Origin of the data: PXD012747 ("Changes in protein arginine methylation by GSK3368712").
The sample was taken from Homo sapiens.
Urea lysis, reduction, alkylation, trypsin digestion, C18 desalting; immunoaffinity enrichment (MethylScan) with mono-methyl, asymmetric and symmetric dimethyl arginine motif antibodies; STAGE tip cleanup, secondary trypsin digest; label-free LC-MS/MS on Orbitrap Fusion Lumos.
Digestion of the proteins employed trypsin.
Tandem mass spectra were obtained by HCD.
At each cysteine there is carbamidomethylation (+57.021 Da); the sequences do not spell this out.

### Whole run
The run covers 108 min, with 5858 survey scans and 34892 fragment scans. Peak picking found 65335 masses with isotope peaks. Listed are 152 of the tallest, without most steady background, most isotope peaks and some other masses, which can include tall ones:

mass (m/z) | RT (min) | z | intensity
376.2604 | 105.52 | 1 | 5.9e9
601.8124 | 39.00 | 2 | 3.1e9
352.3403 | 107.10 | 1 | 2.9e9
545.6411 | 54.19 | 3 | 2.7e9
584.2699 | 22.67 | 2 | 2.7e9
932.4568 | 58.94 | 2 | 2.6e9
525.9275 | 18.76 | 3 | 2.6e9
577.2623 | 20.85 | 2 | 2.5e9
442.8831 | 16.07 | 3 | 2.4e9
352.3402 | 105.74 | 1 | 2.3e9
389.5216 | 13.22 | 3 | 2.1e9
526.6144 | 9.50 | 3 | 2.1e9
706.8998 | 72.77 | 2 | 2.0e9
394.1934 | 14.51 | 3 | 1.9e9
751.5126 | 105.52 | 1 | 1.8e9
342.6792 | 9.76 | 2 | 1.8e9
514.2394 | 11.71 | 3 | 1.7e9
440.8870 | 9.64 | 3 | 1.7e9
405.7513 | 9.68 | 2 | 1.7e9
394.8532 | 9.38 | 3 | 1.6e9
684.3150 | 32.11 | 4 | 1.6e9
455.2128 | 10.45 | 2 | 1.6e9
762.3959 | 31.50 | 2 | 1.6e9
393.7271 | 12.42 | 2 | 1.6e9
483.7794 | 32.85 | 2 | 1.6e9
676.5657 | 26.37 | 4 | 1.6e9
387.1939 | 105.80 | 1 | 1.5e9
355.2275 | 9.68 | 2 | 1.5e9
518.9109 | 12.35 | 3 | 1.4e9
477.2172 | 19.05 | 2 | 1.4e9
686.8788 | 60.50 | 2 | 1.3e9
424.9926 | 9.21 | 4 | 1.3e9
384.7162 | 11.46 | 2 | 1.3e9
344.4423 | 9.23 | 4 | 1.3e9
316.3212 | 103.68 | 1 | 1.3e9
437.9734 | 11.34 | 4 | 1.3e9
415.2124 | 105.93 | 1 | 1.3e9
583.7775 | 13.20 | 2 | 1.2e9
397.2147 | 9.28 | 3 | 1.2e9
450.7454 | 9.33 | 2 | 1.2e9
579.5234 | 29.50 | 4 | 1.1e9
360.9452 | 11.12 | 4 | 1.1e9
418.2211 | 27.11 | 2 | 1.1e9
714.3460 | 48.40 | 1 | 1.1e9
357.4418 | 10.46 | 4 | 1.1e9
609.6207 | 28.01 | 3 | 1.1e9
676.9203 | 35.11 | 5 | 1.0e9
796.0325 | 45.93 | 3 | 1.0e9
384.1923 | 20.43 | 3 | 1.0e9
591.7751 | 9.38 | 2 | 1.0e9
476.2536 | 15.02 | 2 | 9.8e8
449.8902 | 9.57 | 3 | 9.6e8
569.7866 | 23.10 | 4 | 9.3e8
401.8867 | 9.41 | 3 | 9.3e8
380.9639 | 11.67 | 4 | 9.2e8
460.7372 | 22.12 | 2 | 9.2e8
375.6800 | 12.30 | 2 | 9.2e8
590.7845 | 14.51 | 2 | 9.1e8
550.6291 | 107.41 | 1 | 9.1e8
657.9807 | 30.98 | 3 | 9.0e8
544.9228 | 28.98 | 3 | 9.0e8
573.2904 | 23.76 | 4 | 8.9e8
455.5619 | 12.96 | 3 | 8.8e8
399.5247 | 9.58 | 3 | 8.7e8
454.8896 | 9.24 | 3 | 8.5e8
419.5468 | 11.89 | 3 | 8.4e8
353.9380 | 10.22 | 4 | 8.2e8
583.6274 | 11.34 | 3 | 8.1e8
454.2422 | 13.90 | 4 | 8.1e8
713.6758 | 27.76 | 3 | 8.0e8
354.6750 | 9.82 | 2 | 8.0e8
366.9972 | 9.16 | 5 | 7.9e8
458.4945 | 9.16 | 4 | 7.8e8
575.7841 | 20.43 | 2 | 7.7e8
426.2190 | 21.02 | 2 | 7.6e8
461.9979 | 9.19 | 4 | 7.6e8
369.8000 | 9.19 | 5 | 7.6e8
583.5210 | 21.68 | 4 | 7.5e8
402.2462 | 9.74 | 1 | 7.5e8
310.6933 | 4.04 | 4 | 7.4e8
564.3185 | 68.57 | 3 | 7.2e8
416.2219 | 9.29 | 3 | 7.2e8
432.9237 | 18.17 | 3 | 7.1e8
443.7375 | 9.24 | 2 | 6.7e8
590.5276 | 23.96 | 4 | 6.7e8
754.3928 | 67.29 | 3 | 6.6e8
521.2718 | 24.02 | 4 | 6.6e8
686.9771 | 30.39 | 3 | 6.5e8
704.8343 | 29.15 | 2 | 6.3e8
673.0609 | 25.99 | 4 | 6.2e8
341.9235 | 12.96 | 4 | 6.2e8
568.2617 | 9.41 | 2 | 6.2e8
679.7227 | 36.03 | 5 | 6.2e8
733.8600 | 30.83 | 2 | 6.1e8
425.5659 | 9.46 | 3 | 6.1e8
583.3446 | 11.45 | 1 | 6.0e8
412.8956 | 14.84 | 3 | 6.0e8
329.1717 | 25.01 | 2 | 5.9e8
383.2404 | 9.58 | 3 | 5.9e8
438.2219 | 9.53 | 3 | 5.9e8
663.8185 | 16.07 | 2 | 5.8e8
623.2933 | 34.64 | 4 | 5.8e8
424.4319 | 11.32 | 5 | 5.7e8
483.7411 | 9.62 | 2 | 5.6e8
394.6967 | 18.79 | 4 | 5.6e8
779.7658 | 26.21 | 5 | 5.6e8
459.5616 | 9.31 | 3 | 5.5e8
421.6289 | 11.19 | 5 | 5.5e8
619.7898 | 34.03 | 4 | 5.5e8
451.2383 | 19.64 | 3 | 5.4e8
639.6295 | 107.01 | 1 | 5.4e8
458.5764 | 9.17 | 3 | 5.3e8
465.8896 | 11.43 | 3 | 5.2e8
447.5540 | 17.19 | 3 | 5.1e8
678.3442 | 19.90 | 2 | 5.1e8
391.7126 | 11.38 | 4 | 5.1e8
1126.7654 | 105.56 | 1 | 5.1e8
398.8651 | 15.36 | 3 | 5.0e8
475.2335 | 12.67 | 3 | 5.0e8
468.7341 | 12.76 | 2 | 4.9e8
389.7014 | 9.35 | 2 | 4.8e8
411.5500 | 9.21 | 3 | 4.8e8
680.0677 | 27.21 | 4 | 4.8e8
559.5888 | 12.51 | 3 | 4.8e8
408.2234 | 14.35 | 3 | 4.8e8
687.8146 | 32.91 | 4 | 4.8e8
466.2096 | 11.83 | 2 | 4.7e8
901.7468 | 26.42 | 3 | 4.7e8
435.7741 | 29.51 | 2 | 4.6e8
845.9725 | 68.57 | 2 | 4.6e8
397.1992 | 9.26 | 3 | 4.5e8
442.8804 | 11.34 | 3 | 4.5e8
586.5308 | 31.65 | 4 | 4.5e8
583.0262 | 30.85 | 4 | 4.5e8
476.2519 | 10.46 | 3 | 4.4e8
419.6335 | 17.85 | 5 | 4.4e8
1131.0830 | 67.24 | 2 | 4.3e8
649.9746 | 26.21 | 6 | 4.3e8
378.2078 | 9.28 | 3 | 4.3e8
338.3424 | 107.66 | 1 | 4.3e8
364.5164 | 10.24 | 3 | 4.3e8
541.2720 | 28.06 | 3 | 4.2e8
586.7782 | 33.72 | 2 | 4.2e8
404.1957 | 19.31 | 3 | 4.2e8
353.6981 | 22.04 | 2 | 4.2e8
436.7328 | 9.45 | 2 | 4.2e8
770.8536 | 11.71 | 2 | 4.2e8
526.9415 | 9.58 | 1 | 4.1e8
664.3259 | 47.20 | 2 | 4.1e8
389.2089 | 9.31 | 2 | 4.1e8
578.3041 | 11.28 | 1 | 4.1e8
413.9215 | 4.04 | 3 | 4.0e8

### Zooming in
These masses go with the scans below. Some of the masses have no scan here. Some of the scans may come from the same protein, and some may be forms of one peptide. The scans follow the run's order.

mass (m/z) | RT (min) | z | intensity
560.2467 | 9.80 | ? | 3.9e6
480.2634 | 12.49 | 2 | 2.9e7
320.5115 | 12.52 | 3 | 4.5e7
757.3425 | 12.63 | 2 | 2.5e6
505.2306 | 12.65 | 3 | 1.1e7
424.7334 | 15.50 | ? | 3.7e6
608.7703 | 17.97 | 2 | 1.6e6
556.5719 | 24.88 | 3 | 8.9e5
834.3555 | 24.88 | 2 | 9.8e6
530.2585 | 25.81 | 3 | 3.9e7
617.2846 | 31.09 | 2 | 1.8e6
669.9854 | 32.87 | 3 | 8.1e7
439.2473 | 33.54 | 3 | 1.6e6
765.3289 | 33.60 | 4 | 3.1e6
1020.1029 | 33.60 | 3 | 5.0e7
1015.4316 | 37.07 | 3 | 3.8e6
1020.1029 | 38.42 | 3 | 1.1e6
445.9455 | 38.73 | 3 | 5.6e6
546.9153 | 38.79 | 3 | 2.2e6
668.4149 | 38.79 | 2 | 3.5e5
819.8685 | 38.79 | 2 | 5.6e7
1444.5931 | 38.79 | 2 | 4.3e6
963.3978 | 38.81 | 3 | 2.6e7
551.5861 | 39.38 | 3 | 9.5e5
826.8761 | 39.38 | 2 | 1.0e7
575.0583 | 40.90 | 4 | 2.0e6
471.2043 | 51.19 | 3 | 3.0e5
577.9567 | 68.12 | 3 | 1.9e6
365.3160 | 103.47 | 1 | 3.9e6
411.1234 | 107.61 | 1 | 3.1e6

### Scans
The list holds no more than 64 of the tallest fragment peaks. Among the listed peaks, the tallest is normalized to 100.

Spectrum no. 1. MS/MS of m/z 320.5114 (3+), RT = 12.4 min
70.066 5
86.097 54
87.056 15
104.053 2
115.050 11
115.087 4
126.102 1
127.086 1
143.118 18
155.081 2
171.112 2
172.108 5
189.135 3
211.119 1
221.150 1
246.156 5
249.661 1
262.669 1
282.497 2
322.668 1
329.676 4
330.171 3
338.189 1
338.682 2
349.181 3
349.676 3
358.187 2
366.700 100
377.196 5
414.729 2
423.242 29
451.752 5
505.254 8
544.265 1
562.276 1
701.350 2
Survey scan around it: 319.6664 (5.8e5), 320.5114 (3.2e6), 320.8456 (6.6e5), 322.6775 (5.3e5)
Interpretation: GGLGR(me)GAMGR(me) (very likely)
Source protein: Chromatin target of PRMT1 protein (CHTOP, Q9Y3Y2)
Peak assignments: y1 = 189.14, y2 = 246.16, y3 = 377.20, y5 = 505.25, y6^2 = 338.19, y7^2 = 366.70, y8^2 = 423.24, y8^3 = 282.50, y9^2 = 451.75, b2 = 115.05, y1-NH3 = 172.11, y6-NH3^2 = 329.68, y7-NH3^2 = 358.19, y8-NH3^2 = 414.73, a2 = 87.06, GL-CO internal = 143.12, GL internal = 171.11, immonium L/I = 86.10, immonium M = 104.05

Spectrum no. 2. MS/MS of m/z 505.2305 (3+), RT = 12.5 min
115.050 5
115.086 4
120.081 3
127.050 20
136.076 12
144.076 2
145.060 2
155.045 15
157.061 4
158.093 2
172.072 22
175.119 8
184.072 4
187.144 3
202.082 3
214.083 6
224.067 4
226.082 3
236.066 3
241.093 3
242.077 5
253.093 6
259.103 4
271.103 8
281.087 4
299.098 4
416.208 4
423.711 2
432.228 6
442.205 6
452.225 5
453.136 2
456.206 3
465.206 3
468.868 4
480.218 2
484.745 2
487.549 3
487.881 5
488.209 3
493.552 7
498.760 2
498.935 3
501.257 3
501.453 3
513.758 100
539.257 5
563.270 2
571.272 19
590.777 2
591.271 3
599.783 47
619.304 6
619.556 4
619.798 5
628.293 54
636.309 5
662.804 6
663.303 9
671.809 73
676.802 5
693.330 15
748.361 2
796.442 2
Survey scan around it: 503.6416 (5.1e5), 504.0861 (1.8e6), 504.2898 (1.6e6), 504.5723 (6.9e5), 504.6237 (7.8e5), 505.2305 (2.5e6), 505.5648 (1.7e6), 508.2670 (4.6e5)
Interpretation: GNSGGDYR(me)GPSGGYR (near certain)
Source protein: ATP-dependent RNA helicase A (DHX9, Q08211)
Peak assignments: y1 = 175.12, y4 = 452.23, y5 = 539.26, y6 = 636.31, y7 = 693.33, y8^2 = 432.23, y9^2 = 513.76, y10^2 = 571.27, y11^2 = 599.78, y12^2 = 628.29, y13^2 = 671.81, b2 = 172.07, b3 = 259.10, y1-NH3 = 158.09, y8-NH3^2 = 423.71, y11-H2O^2 = 590.78, y11-NH3^2 = 591.27, y13-H2O^2 = 662.80, b2-NH3 = 155.05, b3-H2O = 241.09, b3-NH3 = 242.08, b4-NH3 = 299.10, a2 = 144.08, GG internal = 115.05, SG-H2O internal = 127.05, SG internal = 145.06, NS-H2O internal = 184.07, NS internal = 202.08, immonium Y = 136.08, y13-H2O^2 M+1 = 663.30

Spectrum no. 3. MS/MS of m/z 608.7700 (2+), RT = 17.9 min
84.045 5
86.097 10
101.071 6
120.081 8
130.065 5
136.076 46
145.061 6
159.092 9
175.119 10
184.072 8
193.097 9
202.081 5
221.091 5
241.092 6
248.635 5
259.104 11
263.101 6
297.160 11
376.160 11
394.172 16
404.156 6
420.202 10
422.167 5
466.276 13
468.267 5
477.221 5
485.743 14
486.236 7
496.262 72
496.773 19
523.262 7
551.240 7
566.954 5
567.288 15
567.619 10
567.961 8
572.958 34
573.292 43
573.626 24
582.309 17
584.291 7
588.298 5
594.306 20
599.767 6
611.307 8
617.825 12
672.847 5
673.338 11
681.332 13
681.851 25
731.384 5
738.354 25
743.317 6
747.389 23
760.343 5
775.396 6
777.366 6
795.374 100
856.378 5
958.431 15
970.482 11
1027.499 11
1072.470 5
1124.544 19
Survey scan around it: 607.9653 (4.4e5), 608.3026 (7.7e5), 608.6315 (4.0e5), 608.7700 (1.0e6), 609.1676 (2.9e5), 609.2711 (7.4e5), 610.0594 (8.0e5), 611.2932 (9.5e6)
Interpretation: GSGGYGGSANSFR (near certain)
Source protein: ATP-dependent RNA helicase A (DHX9, Q08211)
Peak assignments: y1 = 175.12, y4 = 523.26, y6 = 681.33, y7 = 738.35, y8 = 795.37, y9 = 958.43, b2 = 145.06, b3 = 202.08, b4 = 259.10, b5 = 422.17, y8-H2O = 777.37, b3-H2O = 184.07, b4-H2O = 241.09, b5-H2O = 404.16, a5 = 394.17, p-H2O^2 = 599.77, immonium F = 120.08, immonium Y = 136.08

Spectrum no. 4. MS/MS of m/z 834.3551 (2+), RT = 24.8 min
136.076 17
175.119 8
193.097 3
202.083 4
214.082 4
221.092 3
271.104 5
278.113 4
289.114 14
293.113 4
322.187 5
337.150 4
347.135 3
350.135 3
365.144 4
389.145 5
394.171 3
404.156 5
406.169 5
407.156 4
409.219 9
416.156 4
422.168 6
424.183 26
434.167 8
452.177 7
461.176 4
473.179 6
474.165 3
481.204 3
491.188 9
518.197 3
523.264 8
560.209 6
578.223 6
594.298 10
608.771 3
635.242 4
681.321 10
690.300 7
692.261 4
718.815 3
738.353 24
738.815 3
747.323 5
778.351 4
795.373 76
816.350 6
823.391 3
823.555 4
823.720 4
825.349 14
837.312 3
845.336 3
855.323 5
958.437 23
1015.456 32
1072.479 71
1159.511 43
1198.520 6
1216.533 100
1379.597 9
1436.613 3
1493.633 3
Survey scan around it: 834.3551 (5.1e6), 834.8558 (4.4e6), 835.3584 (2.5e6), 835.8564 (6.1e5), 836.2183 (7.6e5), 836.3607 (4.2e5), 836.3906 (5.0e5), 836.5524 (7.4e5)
Against scan 3, the neutral mass is about 451.17 Da heavier. Shared peaks include that scan's y1, y4, y7, y8 and y9.
Interpretation: SSGGYGSGGYGGSANSFR (near certain)
Source protein: ATP-dependent RNA helicase A (DHX9, Q08211)
Peak assignments: y1 = 175.12, y2 = 322.19, y3 = 409.22, y4 = 523.26, y5 = 594.30, y7 = 738.35, y8 = 795.37, y9 = 958.44, y10 = 1015.46, y11 = 1072.48, y12 = 1159.51, y13 = 1216.53, y13^2 = 608.77, y14 = 1379.60, y14^2 = 690.30, y15 = 1436.61, y15^2 = 718.82, y16 = 1493.63, y16^2 = 747.32, b4 = 289.11, b5 = 452.18, y8-NH3 = 778.35, y13-H2O = 1198.52, y16-NH3^2 = 738.82, b3-H2O = 214.08, b4-H2O = 271.10, b5-H2O = 434.17, b6-H2O = 491.19, b7-H2O = 578.22, b8-H2O = 635.24, b9-H2O = 692.26, b10-H2O = 855.32, a5 = 424.18, p-H2O^2 = 825.35, GY-CO internal = 193.10, NS internal = 202.08, GY internal = 221.09, GGY internal = 278.11, SGGY internal = 365.14, immonium Y = 136.08

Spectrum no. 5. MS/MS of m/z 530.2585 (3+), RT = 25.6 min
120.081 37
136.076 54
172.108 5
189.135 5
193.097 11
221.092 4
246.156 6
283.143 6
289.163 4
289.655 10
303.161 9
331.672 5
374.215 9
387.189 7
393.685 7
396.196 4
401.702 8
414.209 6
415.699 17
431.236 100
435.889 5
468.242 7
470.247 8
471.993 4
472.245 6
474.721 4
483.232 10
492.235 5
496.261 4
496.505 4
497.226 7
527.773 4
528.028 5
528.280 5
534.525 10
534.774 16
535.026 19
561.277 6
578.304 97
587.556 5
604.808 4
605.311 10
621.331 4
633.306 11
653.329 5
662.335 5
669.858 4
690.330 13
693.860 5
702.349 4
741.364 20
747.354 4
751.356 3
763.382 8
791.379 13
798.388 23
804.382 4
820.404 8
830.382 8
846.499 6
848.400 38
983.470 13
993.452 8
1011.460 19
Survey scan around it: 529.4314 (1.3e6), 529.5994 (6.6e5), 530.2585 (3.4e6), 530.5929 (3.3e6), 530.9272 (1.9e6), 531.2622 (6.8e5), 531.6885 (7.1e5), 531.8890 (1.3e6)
Interpretation: GGGR(me)GAYGTGYFGQGR(me) (likely)
Source protein: ATP-dependent RNA helicase A (DHX9, Q08211), if the peptide is right
Peak assignments: y1 = 189.14, y2 = 246.16, y3 = 374.22, y4 = 431.24, y5 = 578.30, y5^2 = 289.66, y6 = 741.36, y7 = 798.39, b6 = 470.25, b7 = 633.31, b8 = 690.33, b9 = 791.38, b9^2 = 396.20, b10 = 848.40, b11 = 1011.46, y1-NH3 = 172.11, y4-NH3 = 414.21, y5-NH3 = 561.28, b9-H2O^2 = 387.19, b10-H2O = 830.38, b10-H2O^2 = 415.70, b11-H2O = 993.45, b11-H2O^2 = 497.23, a7 = 605.31, a8 = 662.34, a9 = 763.38, a10 = 820.40, a11 = 983.47, YG-CO internal = 193.10, YG internal = 221.09, immonium F = 120.08, immonium Y = 136.08

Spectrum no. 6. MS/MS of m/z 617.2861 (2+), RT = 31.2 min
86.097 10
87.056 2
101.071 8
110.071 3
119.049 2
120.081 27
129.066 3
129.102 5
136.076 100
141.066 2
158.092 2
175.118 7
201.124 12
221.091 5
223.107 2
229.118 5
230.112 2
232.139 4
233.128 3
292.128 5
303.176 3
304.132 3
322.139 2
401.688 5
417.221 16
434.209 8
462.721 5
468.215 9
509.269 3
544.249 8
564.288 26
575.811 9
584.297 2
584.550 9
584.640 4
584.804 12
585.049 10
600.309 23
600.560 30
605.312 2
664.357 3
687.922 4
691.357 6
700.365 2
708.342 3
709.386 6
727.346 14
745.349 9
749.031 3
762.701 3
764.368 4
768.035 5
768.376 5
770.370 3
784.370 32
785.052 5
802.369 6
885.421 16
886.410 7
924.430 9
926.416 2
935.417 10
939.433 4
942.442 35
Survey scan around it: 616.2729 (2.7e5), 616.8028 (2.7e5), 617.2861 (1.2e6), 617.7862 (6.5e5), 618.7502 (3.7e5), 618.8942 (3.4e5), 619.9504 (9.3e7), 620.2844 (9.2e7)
Interpretation: GAYGTGYFGQGR (near certain)
Source protein: ATP-dependent RNA helicase A (DHX9, Q08211)
Peak assignments: y1 = 175.12, y2 = 232.14, y4 = 417.22, y5 = 564.29, y6 = 727.35, y7 = 784.37, y8 = 885.42, y9 = 942.44, b2 = 129.07, b3 = 292.13, y1-NH3 = 158.09, y8-H2O^2 = 434.21, y9-H2O = 924.43, y9-H2O^2 = 462.72, y10-H2O^2 = 544.25, a2 = 101.07, YG internal = 221.09, YGT internal = 322.14, immonium F = 120.08, immonium Y = 136.08

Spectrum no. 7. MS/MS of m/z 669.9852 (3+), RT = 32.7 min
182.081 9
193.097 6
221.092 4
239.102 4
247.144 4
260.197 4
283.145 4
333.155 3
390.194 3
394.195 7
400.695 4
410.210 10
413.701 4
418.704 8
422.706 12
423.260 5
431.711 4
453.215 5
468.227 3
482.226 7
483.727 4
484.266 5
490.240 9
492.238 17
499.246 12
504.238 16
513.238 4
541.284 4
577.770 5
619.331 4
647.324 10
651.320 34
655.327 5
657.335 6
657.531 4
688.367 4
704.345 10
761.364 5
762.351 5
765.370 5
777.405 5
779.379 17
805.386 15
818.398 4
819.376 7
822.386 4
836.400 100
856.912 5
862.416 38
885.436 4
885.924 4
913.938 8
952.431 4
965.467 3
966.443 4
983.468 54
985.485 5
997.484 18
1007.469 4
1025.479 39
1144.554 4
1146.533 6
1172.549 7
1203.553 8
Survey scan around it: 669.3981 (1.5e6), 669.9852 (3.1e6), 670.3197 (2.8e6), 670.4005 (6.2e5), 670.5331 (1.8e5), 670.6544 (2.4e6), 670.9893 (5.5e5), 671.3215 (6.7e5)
Interpretation: GGGR(me2)GAYGTGYFGQGR(me2)GGGGY (likely)
Source protein: ATP-dependent RNA helicase A (DHX9, Q08211), if the peptide is right
Peak assignments: y1 = 182.08, y2 = 239.10, y7 = 651.32, y8 = 779.38, y8^2 = 390.19, y9 = 836.40, y9^2 = 418.70, y10 = 983.47, y10^2 = 492.24, y11 = 1146.53, y12 = 1203.55, b6 = 484.27, b7 = 647.32, b8 = 704.35, b9 = 805.39, b10 = 862.42, b10^2 = 431.71, b11 = 1025.48, b11^2 = 513.24, b12 = 1172.55, b18^2 = 856.91, b19^2 = 885.44, b20^2 = 913.94, y2-H2O = 221.09, y8-NH3 = 762.35, y9-NH3 = 819.38, y10-NH3 = 966.44, y10-NH3^2 = 483.73, b9-H2O^2 = 394.20, b10-H2O^2 = 422.71, b11-H2O = 1007.47, b11-H2O^2 = 504.24, b12-H2O^2 = 577.77, a7 = 619.33, a9 = 777.41, a11 = 997.48, a12 = 1144.55, FGQ internal = 333.16

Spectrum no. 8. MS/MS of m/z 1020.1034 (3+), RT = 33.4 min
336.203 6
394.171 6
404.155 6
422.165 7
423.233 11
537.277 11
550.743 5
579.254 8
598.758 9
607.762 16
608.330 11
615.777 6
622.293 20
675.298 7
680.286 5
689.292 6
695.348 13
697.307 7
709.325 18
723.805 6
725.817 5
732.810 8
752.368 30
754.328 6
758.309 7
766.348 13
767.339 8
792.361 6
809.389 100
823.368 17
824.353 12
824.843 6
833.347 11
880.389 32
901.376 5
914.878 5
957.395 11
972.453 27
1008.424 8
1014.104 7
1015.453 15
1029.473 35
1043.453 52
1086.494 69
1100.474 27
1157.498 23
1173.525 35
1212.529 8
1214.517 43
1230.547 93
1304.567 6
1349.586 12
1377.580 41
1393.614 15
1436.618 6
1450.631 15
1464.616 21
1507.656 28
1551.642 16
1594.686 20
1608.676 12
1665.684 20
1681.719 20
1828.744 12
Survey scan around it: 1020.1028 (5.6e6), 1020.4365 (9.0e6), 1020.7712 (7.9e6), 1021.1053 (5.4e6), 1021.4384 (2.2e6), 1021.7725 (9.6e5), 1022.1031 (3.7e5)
Interpretation: R(me)GGSSYSGGGYGGGYSSGGYGSGGYGGSANSFR(me) (likely)
Source protein: ATP-dependent RNA helicase A (DHX9, Q08211), if the peptide is right
Peak assignments: y2 = 336.20, y3 = 423.23, y4 = 537.28, y6 = 695.35, y7 = 752.37, y8 = 809.39, y9 = 972.45, y10 = 1029.47, y11 = 1086.49, y12 = 1173.53, y13 = 1230.55, y13^2 = 615.78, y14 = 1393.61, y14^2 = 697.31, y15 = 1450.63, y15^2 = 725.82, y16 = 1507.66, y16^2 = 754.33, y17 = 1594.69, y18 = 1681.72, y22^2 = 1008.42, b6 = 622.29, b7 = 709.33, b8 = 766.35, b9 = 823.37, b10 = 880.39, b11 = 1043.45, b12 = 1100.47, b12^2 = 550.74, b13 = 1157.50, b13^2 = 579.25, b14 = 1214.52, b14^2 = 607.76, b15 = 1377.58, b15^2 = 689.29, b16 = 1464.62, b16^2 = 732.81, b17 = 1551.64, b18 = 1608.68, b19 = 1665.68, b19^2 = 833.35, b20 = 1828.74, b20^2 = 914.88, y8-NH3 = 792.36, y13-H2O = 1212.53, b14-H2O^2 = 598.76, b15-H2O^2 = 680.29, b16-H2O^2 = 723.81, a11 = 1015.45, a15 = 1349.59, a16 = 1436.62, p-H2O^3 = 1014.10

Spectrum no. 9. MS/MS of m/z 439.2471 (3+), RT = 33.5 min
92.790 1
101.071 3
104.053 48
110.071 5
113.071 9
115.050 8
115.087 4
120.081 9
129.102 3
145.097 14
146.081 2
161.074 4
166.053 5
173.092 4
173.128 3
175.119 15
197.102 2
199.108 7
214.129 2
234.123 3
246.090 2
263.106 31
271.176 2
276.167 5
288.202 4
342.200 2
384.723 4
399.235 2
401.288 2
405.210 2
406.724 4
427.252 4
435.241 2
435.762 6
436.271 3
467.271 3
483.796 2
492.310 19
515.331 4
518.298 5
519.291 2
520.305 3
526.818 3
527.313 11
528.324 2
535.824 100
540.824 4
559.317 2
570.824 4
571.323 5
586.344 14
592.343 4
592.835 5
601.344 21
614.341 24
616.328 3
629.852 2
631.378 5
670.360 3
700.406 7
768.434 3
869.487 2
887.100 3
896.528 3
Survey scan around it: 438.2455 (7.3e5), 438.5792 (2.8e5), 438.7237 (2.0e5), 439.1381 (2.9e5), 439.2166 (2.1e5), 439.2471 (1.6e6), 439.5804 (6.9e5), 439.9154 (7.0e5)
Interpretation: GGMSLR(me)GQNLLR (near certain)
Source protein: Chromatin target of PRMT1 protein (CHTOP, Q9Y3Y2)
Peak assignments: y1 = 175.12, y2 = 288.20, y3 = 401.29, y4 = 515.33, y6 = 700.41, y7^2 = 435.76, y8^2 = 492.31, y9^2 = 535.82, y10^2 = 601.34, y11^2 = 629.85, b2 = 115.05, b3 = 246.09, b6 = 616.33, y2-NH3 = 271.18, y6-NH3^2 = 342.20, y7-NH3^2 = 427.25, y8-NH3^2 = 483.80, y9-H2O^2 = 526.82, y9-NH3^2 = 527.31, y10-H2O^2 = 592.34, y10-NH3^2 = 592.84, immonium Q = 101.07, immonium M = 104.05

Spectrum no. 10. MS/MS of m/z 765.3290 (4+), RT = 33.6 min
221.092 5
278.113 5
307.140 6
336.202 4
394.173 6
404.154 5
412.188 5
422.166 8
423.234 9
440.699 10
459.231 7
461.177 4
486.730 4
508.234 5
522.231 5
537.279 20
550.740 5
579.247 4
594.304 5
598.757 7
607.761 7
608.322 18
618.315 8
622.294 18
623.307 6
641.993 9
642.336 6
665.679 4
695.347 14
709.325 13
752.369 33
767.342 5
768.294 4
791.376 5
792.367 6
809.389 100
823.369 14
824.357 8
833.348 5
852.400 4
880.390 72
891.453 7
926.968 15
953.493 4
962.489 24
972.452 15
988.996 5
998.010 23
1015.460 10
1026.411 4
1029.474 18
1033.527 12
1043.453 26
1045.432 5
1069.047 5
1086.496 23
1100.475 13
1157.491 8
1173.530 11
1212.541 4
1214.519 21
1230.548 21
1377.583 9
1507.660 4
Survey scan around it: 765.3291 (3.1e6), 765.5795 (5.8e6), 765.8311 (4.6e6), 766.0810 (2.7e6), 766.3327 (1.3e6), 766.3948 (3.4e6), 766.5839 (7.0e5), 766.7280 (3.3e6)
Interpretation: R(me)GGSSYSGGGYGGGYSSGGYGSGGYGGSANSFR(me) (very likely)
Source protein: ATP-dependent RNA helicase A (DHX9, Q08211)
Peak assignments: y2 = 336.20, y3 = 423.23, y4 = 537.28, y6 = 695.35, y7 = 752.37, y8 = 809.39, y9 = 972.45, y9^2 = 486.73, y10 = 1029.47, y11 = 1086.50, y12 = 1173.53, y13 = 1230.55, y16 = 1507.66, b5 = 459.23, b6 = 622.29, b7 = 709.33, b9 = 823.37, b9^2 = 412.19, b10 = 880.39, b10^2 = 440.70, b11 = 1043.45, b11^2 = 522.23, b12 = 1100.48, b12^2 = 550.74, b13 = 1157.49, b13^2 = 579.25, b14 = 1214.52, b14^2 = 607.76, b15 = 1377.58, b19^2 = 833.35, y8-H2O = 791.38, y8-NH3 = 792.37, y13-H2O = 1212.54, b14-H2O^2 = 598.76, a10 = 852.40, a11 = 1015.46, GY internal = 221.09, GGY internal = 278.11

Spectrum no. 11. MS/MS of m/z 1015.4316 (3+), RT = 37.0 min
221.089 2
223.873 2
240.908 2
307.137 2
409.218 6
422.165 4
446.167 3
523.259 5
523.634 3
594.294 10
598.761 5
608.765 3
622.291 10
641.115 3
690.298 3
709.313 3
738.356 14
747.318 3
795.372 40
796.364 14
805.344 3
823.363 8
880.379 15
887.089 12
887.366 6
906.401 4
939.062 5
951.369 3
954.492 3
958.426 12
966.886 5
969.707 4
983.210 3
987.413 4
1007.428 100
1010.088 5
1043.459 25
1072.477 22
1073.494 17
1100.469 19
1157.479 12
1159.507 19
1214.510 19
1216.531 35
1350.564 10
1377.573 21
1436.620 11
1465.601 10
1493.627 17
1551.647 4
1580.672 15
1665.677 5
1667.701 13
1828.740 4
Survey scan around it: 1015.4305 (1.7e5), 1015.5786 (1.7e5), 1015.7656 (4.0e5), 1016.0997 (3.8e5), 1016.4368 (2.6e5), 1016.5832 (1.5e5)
Against scan 10, this peptide measures about 14.01 Da lighter. The peaks in common include that scan's b7, b9, b10, b11, b12, b13, b14 and b15. Shifted by that mass: scan 10's y3 to 409.22, y4 to 523.26, y7 to 738.36, y8 to 795.37, y9 to 958.43.
Interpretation: R(me)GGSSYSGGGYGGGYSSGGYGSGGYGGSANSFR (near certain)
Source protein: ATP-dependent RNA helicase A (DHX9, Q08211)
Peak assignments: y3 = 409.22, y4 = 523.26, y5 = 594.29, y7 = 738.36, y8 = 795.37, y9 = 958.43, y11 = 1072.48, y12 = 1159.51, y13 = 1216.53, y13^2 = 608.77, y14^2 = 690.30, y15 = 1436.62, y16 = 1493.63, y16^2 = 747.32, y17 = 1580.67, y18 = 1667.70, b6 = 622.29, b7 = 709.31, b9 = 823.36, b10 = 880.38, b11 = 1043.46, b12 = 1100.47, b13 = 1157.48, b14 = 1214.51, b15 = 1377.57, b17 = 1551.65, b19 = 1665.68, b20 = 1828.74, b9-H2O = 805.34, b14-H2O^2 = 598.76, GY internal = 221.09

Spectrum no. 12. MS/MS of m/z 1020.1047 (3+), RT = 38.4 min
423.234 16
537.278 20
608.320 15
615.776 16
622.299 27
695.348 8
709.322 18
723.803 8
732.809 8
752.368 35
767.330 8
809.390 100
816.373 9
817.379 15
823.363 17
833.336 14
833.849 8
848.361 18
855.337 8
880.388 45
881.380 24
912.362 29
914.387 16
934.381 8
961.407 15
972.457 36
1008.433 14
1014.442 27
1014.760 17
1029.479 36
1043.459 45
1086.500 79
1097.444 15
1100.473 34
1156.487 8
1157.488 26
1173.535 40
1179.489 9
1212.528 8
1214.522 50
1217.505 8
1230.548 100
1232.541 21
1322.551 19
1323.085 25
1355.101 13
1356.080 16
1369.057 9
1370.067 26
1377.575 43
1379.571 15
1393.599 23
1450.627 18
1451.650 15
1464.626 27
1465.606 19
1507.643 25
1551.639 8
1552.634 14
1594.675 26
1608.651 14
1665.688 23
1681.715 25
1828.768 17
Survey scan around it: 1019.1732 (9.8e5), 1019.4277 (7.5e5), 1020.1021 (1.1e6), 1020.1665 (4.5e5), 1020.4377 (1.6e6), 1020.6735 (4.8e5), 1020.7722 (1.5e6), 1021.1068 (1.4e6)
The same neutral mass as scan 10, at another charge, but 5 min later. Recurring here: that scan's y7, y8, y9, y10, y11, y12, y13 and y16.
Interpretation: R(me)GGSSYSGGGYGGGYSSGGYGSGGYGGSANSFR(me) (likely)
Source protein: ATP-dependent RNA helicase A (DHX9, Q08211), if the peptide is right
Peak assignments: y3 = 423.23, y4 = 537.28, y5 = 608.32, y6 = 695.35, y7 = 752.37, y8 = 809.39, y9 = 972.46, y10 = 1029.48, y11 = 1086.50, y12 = 1173.54, y13 = 1230.55, y13^2 = 615.78, y14 = 1393.60, y15 = 1450.63, y16 = 1507.64, y17 = 1594.68, y18 = 1681.72, y22^2 = 1008.43, b6 = 622.30, b7 = 709.32, b9 = 823.36, b10 = 880.39, b11 = 1043.46, b12 = 1100.47, b13 = 1157.49, b14 = 1214.52, b15 = 1377.58, b16 = 1464.63, b16^2 = 732.81, b17 = 1551.64, b18 = 1608.65, b19 = 1665.69, b19^2 = 833.34, b20 = 1828.77, y12-NH3 = 1156.49, y13-H2O = 1212.53, y19-NH3^2 = 914.39, b16-H2O^2 = 723.80, b17-H2O^2 = 767.33, b21-H2O^2 = 934.38, b28-NH3^2 = 1217.51, p-NH3^3 = 1014.44, b17 M+1 = 1552.63

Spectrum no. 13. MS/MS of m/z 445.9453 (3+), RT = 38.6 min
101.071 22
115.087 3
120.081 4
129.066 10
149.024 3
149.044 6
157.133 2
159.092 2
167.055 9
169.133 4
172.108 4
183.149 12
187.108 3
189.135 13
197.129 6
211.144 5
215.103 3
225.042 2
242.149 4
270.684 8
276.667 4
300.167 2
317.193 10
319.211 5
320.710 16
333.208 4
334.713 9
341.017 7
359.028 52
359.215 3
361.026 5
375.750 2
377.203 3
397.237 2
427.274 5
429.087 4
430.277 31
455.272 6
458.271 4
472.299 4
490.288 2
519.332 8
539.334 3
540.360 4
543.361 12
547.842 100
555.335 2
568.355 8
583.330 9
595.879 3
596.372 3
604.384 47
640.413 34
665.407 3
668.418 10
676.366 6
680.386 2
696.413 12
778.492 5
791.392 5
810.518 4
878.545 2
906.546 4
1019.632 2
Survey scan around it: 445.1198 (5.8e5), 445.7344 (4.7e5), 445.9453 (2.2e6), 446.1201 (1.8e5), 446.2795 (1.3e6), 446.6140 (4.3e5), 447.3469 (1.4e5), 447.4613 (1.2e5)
Interpretation: GAIGGR(me)GLPIIQR(me) (very likely)
Source protein: Chromatin target of PRMT1 protein (CHTOP, Q9Y3Y2)
Peak assignments: y1 = 189.14, y2 = 317.19, y3 = 430.28, y4 = 543.36, y5 = 640.41, y5^2 = 320.71, y7 = 810.52, y9^2 = 519.33, y10^2 = 547.84, y11^2 = 604.38, b2 = 129.07, b3 = 242.15, b7 = 583.33, b8 = 696.41, b9^2 = 397.24, b10 = 906.55, b11 = 1019.63, y1-NH3 = 172.11, y2-NH3 = 300.17, y10-NH3^2 = 539.33, a2 = 101.07, a7 = 555.34, p^2 = 668.42, LP-CO internal = 183.15, LP internal = 211.14

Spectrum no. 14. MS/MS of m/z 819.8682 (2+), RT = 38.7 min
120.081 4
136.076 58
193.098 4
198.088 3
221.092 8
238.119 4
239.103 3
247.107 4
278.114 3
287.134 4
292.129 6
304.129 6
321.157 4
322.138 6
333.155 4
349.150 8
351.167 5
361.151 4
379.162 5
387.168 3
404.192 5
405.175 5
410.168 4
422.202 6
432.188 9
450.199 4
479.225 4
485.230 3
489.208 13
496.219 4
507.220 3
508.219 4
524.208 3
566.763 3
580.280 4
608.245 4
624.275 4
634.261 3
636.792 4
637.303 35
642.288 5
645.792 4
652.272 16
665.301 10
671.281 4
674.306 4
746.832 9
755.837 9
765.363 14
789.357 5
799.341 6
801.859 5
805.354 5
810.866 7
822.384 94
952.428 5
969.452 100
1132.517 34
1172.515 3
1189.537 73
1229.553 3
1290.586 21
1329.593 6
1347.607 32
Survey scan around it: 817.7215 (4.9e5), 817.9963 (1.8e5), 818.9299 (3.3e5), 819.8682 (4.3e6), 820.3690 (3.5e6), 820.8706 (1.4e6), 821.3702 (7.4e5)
Against scan 6, this peptide measures about 405.16 Da heavier. The peaks in common include scan 6's b3. Moved by the same mass: that scan's y1 to 580.28 (y6 here), y2 to 637.30 (y7 here), y4 to 822.38 (y9 here), y5 to 969.45 (y10 here), y6 to 1132.52 (y11 here).
Interpretation: GAYGTGYFGQGR(me)GGGGY (near certain)
Source protein: ATP-dependent RNA helicase A (DHX9, Q08211)
Peak assignments: y2 = 239.10, y5 = 410.17, y6 = 580.28, y7 = 637.30, y8 = 765.36, y9 = 822.38, y10 = 969.45, y10^2 = 485.23, y11 = 1132.52, y11^2 = 566.76, y12 = 1189.54, y13 = 1290.59, y13^2 = 645.79, y14 = 1347.61, y14^2 = 674.31, y15^2 = 755.84, b3 = 292.13, b4 = 349.15, b5 = 450.20, b6 = 507.22, y2-H2O = 221.09, y3-H2O = 278.11, y9-NH3 = 805.35, y10-NH3 = 952.43, y12-NH3 = 1172.52, y13-H2O^2 = 636.79, y14-H2O = 1329.59, y14-H2O^2 = 665.30, y15-H2O^2 = 746.83, b5-H2O = 432.19, b6-H2O = 489.21, b7-H2O = 652.27, b8-H2O = 799.34, a4 = 321.16, a5 = 422.20, a6 = 479.23, p-H2O^2 = 810.87, YGT-H2O internal = 304.13, YGT internal = 322.14, FGQ internal = 333.16, YGTG internal = 379.16, YFGQ internal = 496.22, immonium F = 120.08, immonium Y = 136.08

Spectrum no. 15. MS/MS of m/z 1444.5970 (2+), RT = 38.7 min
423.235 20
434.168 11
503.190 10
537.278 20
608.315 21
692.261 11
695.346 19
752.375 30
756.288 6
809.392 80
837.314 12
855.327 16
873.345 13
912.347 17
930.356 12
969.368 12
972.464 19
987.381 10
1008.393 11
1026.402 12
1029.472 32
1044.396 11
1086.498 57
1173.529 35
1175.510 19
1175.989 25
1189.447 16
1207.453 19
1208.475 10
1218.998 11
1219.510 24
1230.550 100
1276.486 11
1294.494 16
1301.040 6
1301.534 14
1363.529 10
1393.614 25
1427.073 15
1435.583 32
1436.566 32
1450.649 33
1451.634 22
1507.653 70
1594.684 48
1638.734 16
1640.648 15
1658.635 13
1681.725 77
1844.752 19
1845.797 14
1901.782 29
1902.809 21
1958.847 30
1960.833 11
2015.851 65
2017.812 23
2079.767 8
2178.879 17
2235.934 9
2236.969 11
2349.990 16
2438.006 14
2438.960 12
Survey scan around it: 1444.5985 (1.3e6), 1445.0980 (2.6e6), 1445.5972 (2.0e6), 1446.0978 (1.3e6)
Against scan 10, the neutral mass is about 170.11 Da lighter. The peaks in common include that scan's y7, y8, y9, y10, y11, y12, y13 and y16. Moved by the same mass: scan 10's b11 to 873.35 (b10 here), b12 to 930.36 (b11 here), b13 to 987.38 (b12 here), b14 to 1044.40 (b13 here), b15 to 1207.45 (b14 here).
Interpretation: GGSSYSGGGYGGGYSSGGYGSGGYGGSANSFR(me) (near certain)
Source protein: ATP-dependent RNA helicase A (DHX9, Q08211)
Peak assignments: y3 = 423.24, y4 = 537.28, y5 = 608.32, y6 = 695.35, y7 = 752.38, y8 = 809.39, y9 = 972.46, y10 = 1029.47, y11 = 1086.50, y12 = 1173.53, y13 = 1230.55, y14 = 1393.61, y15 = 1450.65, y16 = 1507.65, y17 = 1594.68, y18 = 1681.73, y20 = 1901.78, y21 = 1958.85, y22 = 2015.85, y23 = 2178.88, y24 = 2235.93, y26 = 2349.99, y26^2 = 1175.51, y27^2 = 1219.00, b10 = 873.35, b11 = 930.36, b12 = 987.38, b13 = 1044.40, b14 = 1207.45, b15 = 1294.49, b19 = 1658.64, b24 = 2079.77, b5-H2O = 434.17, b9-H2O = 692.26, b10-H2O = 855.33, b11-H2O = 912.35, b12-H2O = 969.37, b13-H2O = 1026.40, b14-H2O = 1189.45, b15-H2O = 1276.49, b16-H2O = 1363.53, b19-H2O = 1640.65, p-H2O^2 = 1435.58, y27^2 M+1 = 1219.51

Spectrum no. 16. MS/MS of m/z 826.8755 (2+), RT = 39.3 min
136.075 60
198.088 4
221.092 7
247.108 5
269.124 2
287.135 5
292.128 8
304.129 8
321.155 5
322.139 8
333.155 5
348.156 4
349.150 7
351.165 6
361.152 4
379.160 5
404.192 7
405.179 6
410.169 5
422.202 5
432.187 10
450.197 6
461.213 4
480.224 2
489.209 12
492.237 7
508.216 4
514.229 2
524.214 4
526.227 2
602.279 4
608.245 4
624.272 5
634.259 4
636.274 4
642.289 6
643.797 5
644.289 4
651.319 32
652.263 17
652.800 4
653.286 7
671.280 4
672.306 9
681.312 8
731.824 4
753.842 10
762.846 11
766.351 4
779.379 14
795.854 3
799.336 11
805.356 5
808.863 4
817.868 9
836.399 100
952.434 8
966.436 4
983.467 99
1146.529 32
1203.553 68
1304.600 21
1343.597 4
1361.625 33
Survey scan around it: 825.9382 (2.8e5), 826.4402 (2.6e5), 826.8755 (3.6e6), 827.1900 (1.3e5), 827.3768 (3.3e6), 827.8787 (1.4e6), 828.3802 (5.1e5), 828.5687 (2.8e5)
Compared with scan 14, the neutral mass is about 14.01 Da heavier. The peaks in common include scan 14's b3, b4, b5 and y5. Moved by the same mass, divided by the ion's charge: scan 14's y7 to 651.32, y8 to 779.38, y9 to 836.40, y10 to 983.47, y10^2 to 492.24.
Interpretation: GAYGTGYFGQGR(me2)GGGGY (very likely)
Source protein: ATP-dependent RNA helicase A (DHX9, Q08211)
Peak assignments: y5 = 410.17, y7 = 651.32, y8 = 779.38, y9 = 836.40, y10 = 983.47, y10^2 = 492.24, y11 = 1146.53, y12 = 1203.55, y12^2 = 602.28, y13 = 1304.60, y13^2 = 652.80, y14 = 1361.63, y14^2 = 681.31, y15^2 = 762.85, b3 = 292.13, b4 = 349.15, b5 = 450.20, y2-H2O = 221.09, y10-NH3 = 966.44, y13-H2O^2 = 643.80, y13-NH3^2 = 644.29, y14-H2O^2 = 672.31, y15-H2O^2 = 753.84, b5-H2O = 432.19, b6-H2O = 489.21, b8-H2O = 799.34, b13-NH3^2 = 642.29, a4 = 321.16, a5 = 422.20, p-H2O^2 = 817.87, YGT-H2O internal = 304.13, YGT internal = 322.14, FGQ internal = 333.16, YGTG internal = 379.16, immonium Y = 136.08

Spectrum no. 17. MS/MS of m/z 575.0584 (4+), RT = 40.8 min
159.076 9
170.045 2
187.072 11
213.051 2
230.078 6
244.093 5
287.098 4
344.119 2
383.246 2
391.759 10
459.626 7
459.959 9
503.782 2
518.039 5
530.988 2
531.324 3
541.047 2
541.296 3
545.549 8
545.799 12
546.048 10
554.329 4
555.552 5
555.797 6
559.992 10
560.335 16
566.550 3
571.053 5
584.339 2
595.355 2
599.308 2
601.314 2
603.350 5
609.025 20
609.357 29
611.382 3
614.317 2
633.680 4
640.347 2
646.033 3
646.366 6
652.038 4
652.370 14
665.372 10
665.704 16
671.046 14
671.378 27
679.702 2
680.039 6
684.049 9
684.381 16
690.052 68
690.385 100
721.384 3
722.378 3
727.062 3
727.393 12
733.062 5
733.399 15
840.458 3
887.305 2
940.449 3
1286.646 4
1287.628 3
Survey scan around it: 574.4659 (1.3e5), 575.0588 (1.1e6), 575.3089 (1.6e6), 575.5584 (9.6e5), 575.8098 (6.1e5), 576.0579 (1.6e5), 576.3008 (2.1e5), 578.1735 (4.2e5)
Interpretation: not identified

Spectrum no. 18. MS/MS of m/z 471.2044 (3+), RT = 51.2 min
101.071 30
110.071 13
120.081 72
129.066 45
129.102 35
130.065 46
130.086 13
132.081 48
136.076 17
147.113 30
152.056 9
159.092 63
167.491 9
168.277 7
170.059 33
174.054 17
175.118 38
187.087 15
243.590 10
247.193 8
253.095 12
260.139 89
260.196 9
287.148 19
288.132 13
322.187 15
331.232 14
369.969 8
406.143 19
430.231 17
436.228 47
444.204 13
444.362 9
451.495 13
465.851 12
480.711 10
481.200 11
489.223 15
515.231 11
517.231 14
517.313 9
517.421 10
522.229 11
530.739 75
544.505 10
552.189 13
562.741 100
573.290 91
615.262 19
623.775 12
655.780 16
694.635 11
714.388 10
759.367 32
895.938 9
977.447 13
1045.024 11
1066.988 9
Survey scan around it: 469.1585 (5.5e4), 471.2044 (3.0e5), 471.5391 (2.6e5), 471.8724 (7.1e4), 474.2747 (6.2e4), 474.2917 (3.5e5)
Interpretation: TWM(ox)W(diox)WHNFR (very likely)
Source protein: Protein arginine N-methyltransferase 5 (PRMT5, O14744)
Peak assignments: y1 = 175.12, y2 = 322.19, y3 = 436.23, y4 = 573.29, y4^2 = 287.15, y5 = 759.37, y6 = 977.45, y6^2 = 489.22, y7^2 = 562.74, y8^2 = 655.78, b2 = 288.13, y6-NH3^2 = 480.71, y7-CH4SO^2 = 530.74, a2 = 260.14, WM(ox)W(diox) internal = 552.19, immonium H = 110.07, immonium F = 120.08, immonium W = 159.09

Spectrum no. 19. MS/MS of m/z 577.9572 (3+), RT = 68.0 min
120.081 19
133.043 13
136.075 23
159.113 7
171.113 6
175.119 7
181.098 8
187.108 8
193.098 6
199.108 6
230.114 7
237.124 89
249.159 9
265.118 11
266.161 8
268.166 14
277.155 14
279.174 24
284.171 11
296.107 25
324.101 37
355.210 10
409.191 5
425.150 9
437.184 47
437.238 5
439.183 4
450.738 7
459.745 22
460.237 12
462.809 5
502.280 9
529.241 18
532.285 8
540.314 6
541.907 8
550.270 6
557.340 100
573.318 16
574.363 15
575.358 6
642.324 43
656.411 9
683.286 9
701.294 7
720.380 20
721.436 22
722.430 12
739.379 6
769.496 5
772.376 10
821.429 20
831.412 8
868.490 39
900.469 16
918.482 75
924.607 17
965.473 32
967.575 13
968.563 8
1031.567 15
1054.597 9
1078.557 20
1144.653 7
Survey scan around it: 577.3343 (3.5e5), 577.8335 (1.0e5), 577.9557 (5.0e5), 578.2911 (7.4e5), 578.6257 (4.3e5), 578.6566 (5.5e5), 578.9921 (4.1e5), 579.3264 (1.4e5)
Interpretation: TYCYLLPTFAFAHK (near certain)
Source protein: Pseudouridylate synthase 1 homolog (PUS1, Q9Y606)
Peak assignments: y2 = 284.17, y3 = 355.21, y4 = 502.28, y5 = 573.32, y6 = 720.38, y7 = 821.43, y8 = 918.48, y8^2 = 459.75, y9 = 1031.57, y10 = 1144.65, b2 = 265.12, b3 = 425.15, b5 = 701.29, y2-H2O = 266.16, y8-H2O = 900.47, y8-H2O^2 = 450.74, b5-H2O = 683.29, a2 = 237.12, CYL internal = 437.18, CYLL internal = 550.27, immonium F = 120.08, immonium C(cam) = 133.04, immonium Y = 136.08

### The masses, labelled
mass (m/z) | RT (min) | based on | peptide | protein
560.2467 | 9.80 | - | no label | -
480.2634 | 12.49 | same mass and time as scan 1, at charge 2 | GGLGR(me)GAMGR(me) | CHTOP
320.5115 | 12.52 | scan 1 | GGLGR(me)GAMGR(me) | CHTOP
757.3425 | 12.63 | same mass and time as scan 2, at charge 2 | GNSGGDYR(me)GPSGGYR | DHX9
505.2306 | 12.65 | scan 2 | GNSGGDYR(me)GPSGGYR | DHX9
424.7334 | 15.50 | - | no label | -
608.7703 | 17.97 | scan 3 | GSGGYGGSANSFR | DHX9
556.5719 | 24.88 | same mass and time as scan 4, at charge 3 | SSGGYGSGGYGGSANSFR | DHX9
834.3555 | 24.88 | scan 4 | SSGGYGSGGYGGSANSFR | DHX9
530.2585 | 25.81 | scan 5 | GGGR(me)GAYGTGYFGQGR(me) (uncertain) | DHX9, if the peptide is right
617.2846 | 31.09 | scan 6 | GAYGTGYFGQGR | DHX9
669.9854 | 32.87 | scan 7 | GGGR(me2)GAYGTGYFGQGR(me2)GGGGY (uncertain) | DHX9, if the peptide is right
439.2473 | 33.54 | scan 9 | GGMSLR(me)GQNLLR | CHTOP
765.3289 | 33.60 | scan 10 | R(me)GGSSYSGGGYGGGYSSGGYGSGGYGGSANSFR(me) | DHX9
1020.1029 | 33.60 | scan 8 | R(me)GGSSYSGGGYGGGYSSGGYGSGGYGGSANSFR(me) (uncertain) | DHX9, if the peptide is right
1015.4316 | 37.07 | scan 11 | R(me)GGSSYSGGGYGGGYSSGGYGSGGYGGSANSFR | DHX9
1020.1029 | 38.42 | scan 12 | R(me)GGSSYSGGGYGGGYSSGGYGSGGYGGSANSFR(me) (uncertain) | DHX9, if the peptide is right
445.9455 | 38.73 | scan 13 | GAIGGR(me)GLPIIQR(me) | CHTOP
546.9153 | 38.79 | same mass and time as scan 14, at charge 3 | GAYGTGYFGQGR(me)GGGGY | DHX9
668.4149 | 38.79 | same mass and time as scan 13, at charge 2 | GAIGGR(me)GLPIIQR(me) | CHTOP
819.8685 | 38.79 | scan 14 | GAYGTGYFGQGR(me)GGGGY | DHX9
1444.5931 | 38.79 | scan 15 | GGSSYSGGGYGGGYSSGGYGSGGYGGSANSFR(me) | DHX9
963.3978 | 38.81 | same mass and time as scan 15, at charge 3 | GGSSYSGGGYGGGYSSGGYGSGGYGGSANSFR(me) | DHX9
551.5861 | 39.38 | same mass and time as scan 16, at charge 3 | GAYGTGYFGQGR(me2)GGGGY | DHX9
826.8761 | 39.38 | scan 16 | GAYGTGYFGQGR(me2)GGGGY | DHX9
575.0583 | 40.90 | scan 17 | no label | -
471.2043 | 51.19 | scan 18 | TWM(ox)W(diox)WHNFR | PRMT5
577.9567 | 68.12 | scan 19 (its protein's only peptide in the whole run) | TYCYLLPTFAFAHK | PUS1 (rests on one peptide)
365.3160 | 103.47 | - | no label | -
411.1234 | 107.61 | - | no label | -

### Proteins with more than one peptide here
- Scans 1, 9 and 13: 3 peptides of Chromatin target of PRMT1 protein (CHTOP, Q9Y3Y2). These scans cover residues 98-110, 129-140 and 165-174 of its 248 residues.
- Scans 2, 3, 4, 6, 10, 11, 14, 15 and 16: 7 peptides of ATP-dependent RNA helicase A (DHX9, Q08211). These scans cover residues 1175-1207, 1228-1242 and 1254-1270 of its 1270 residues. Scans 5, 7, 8 and 12 may belong here too.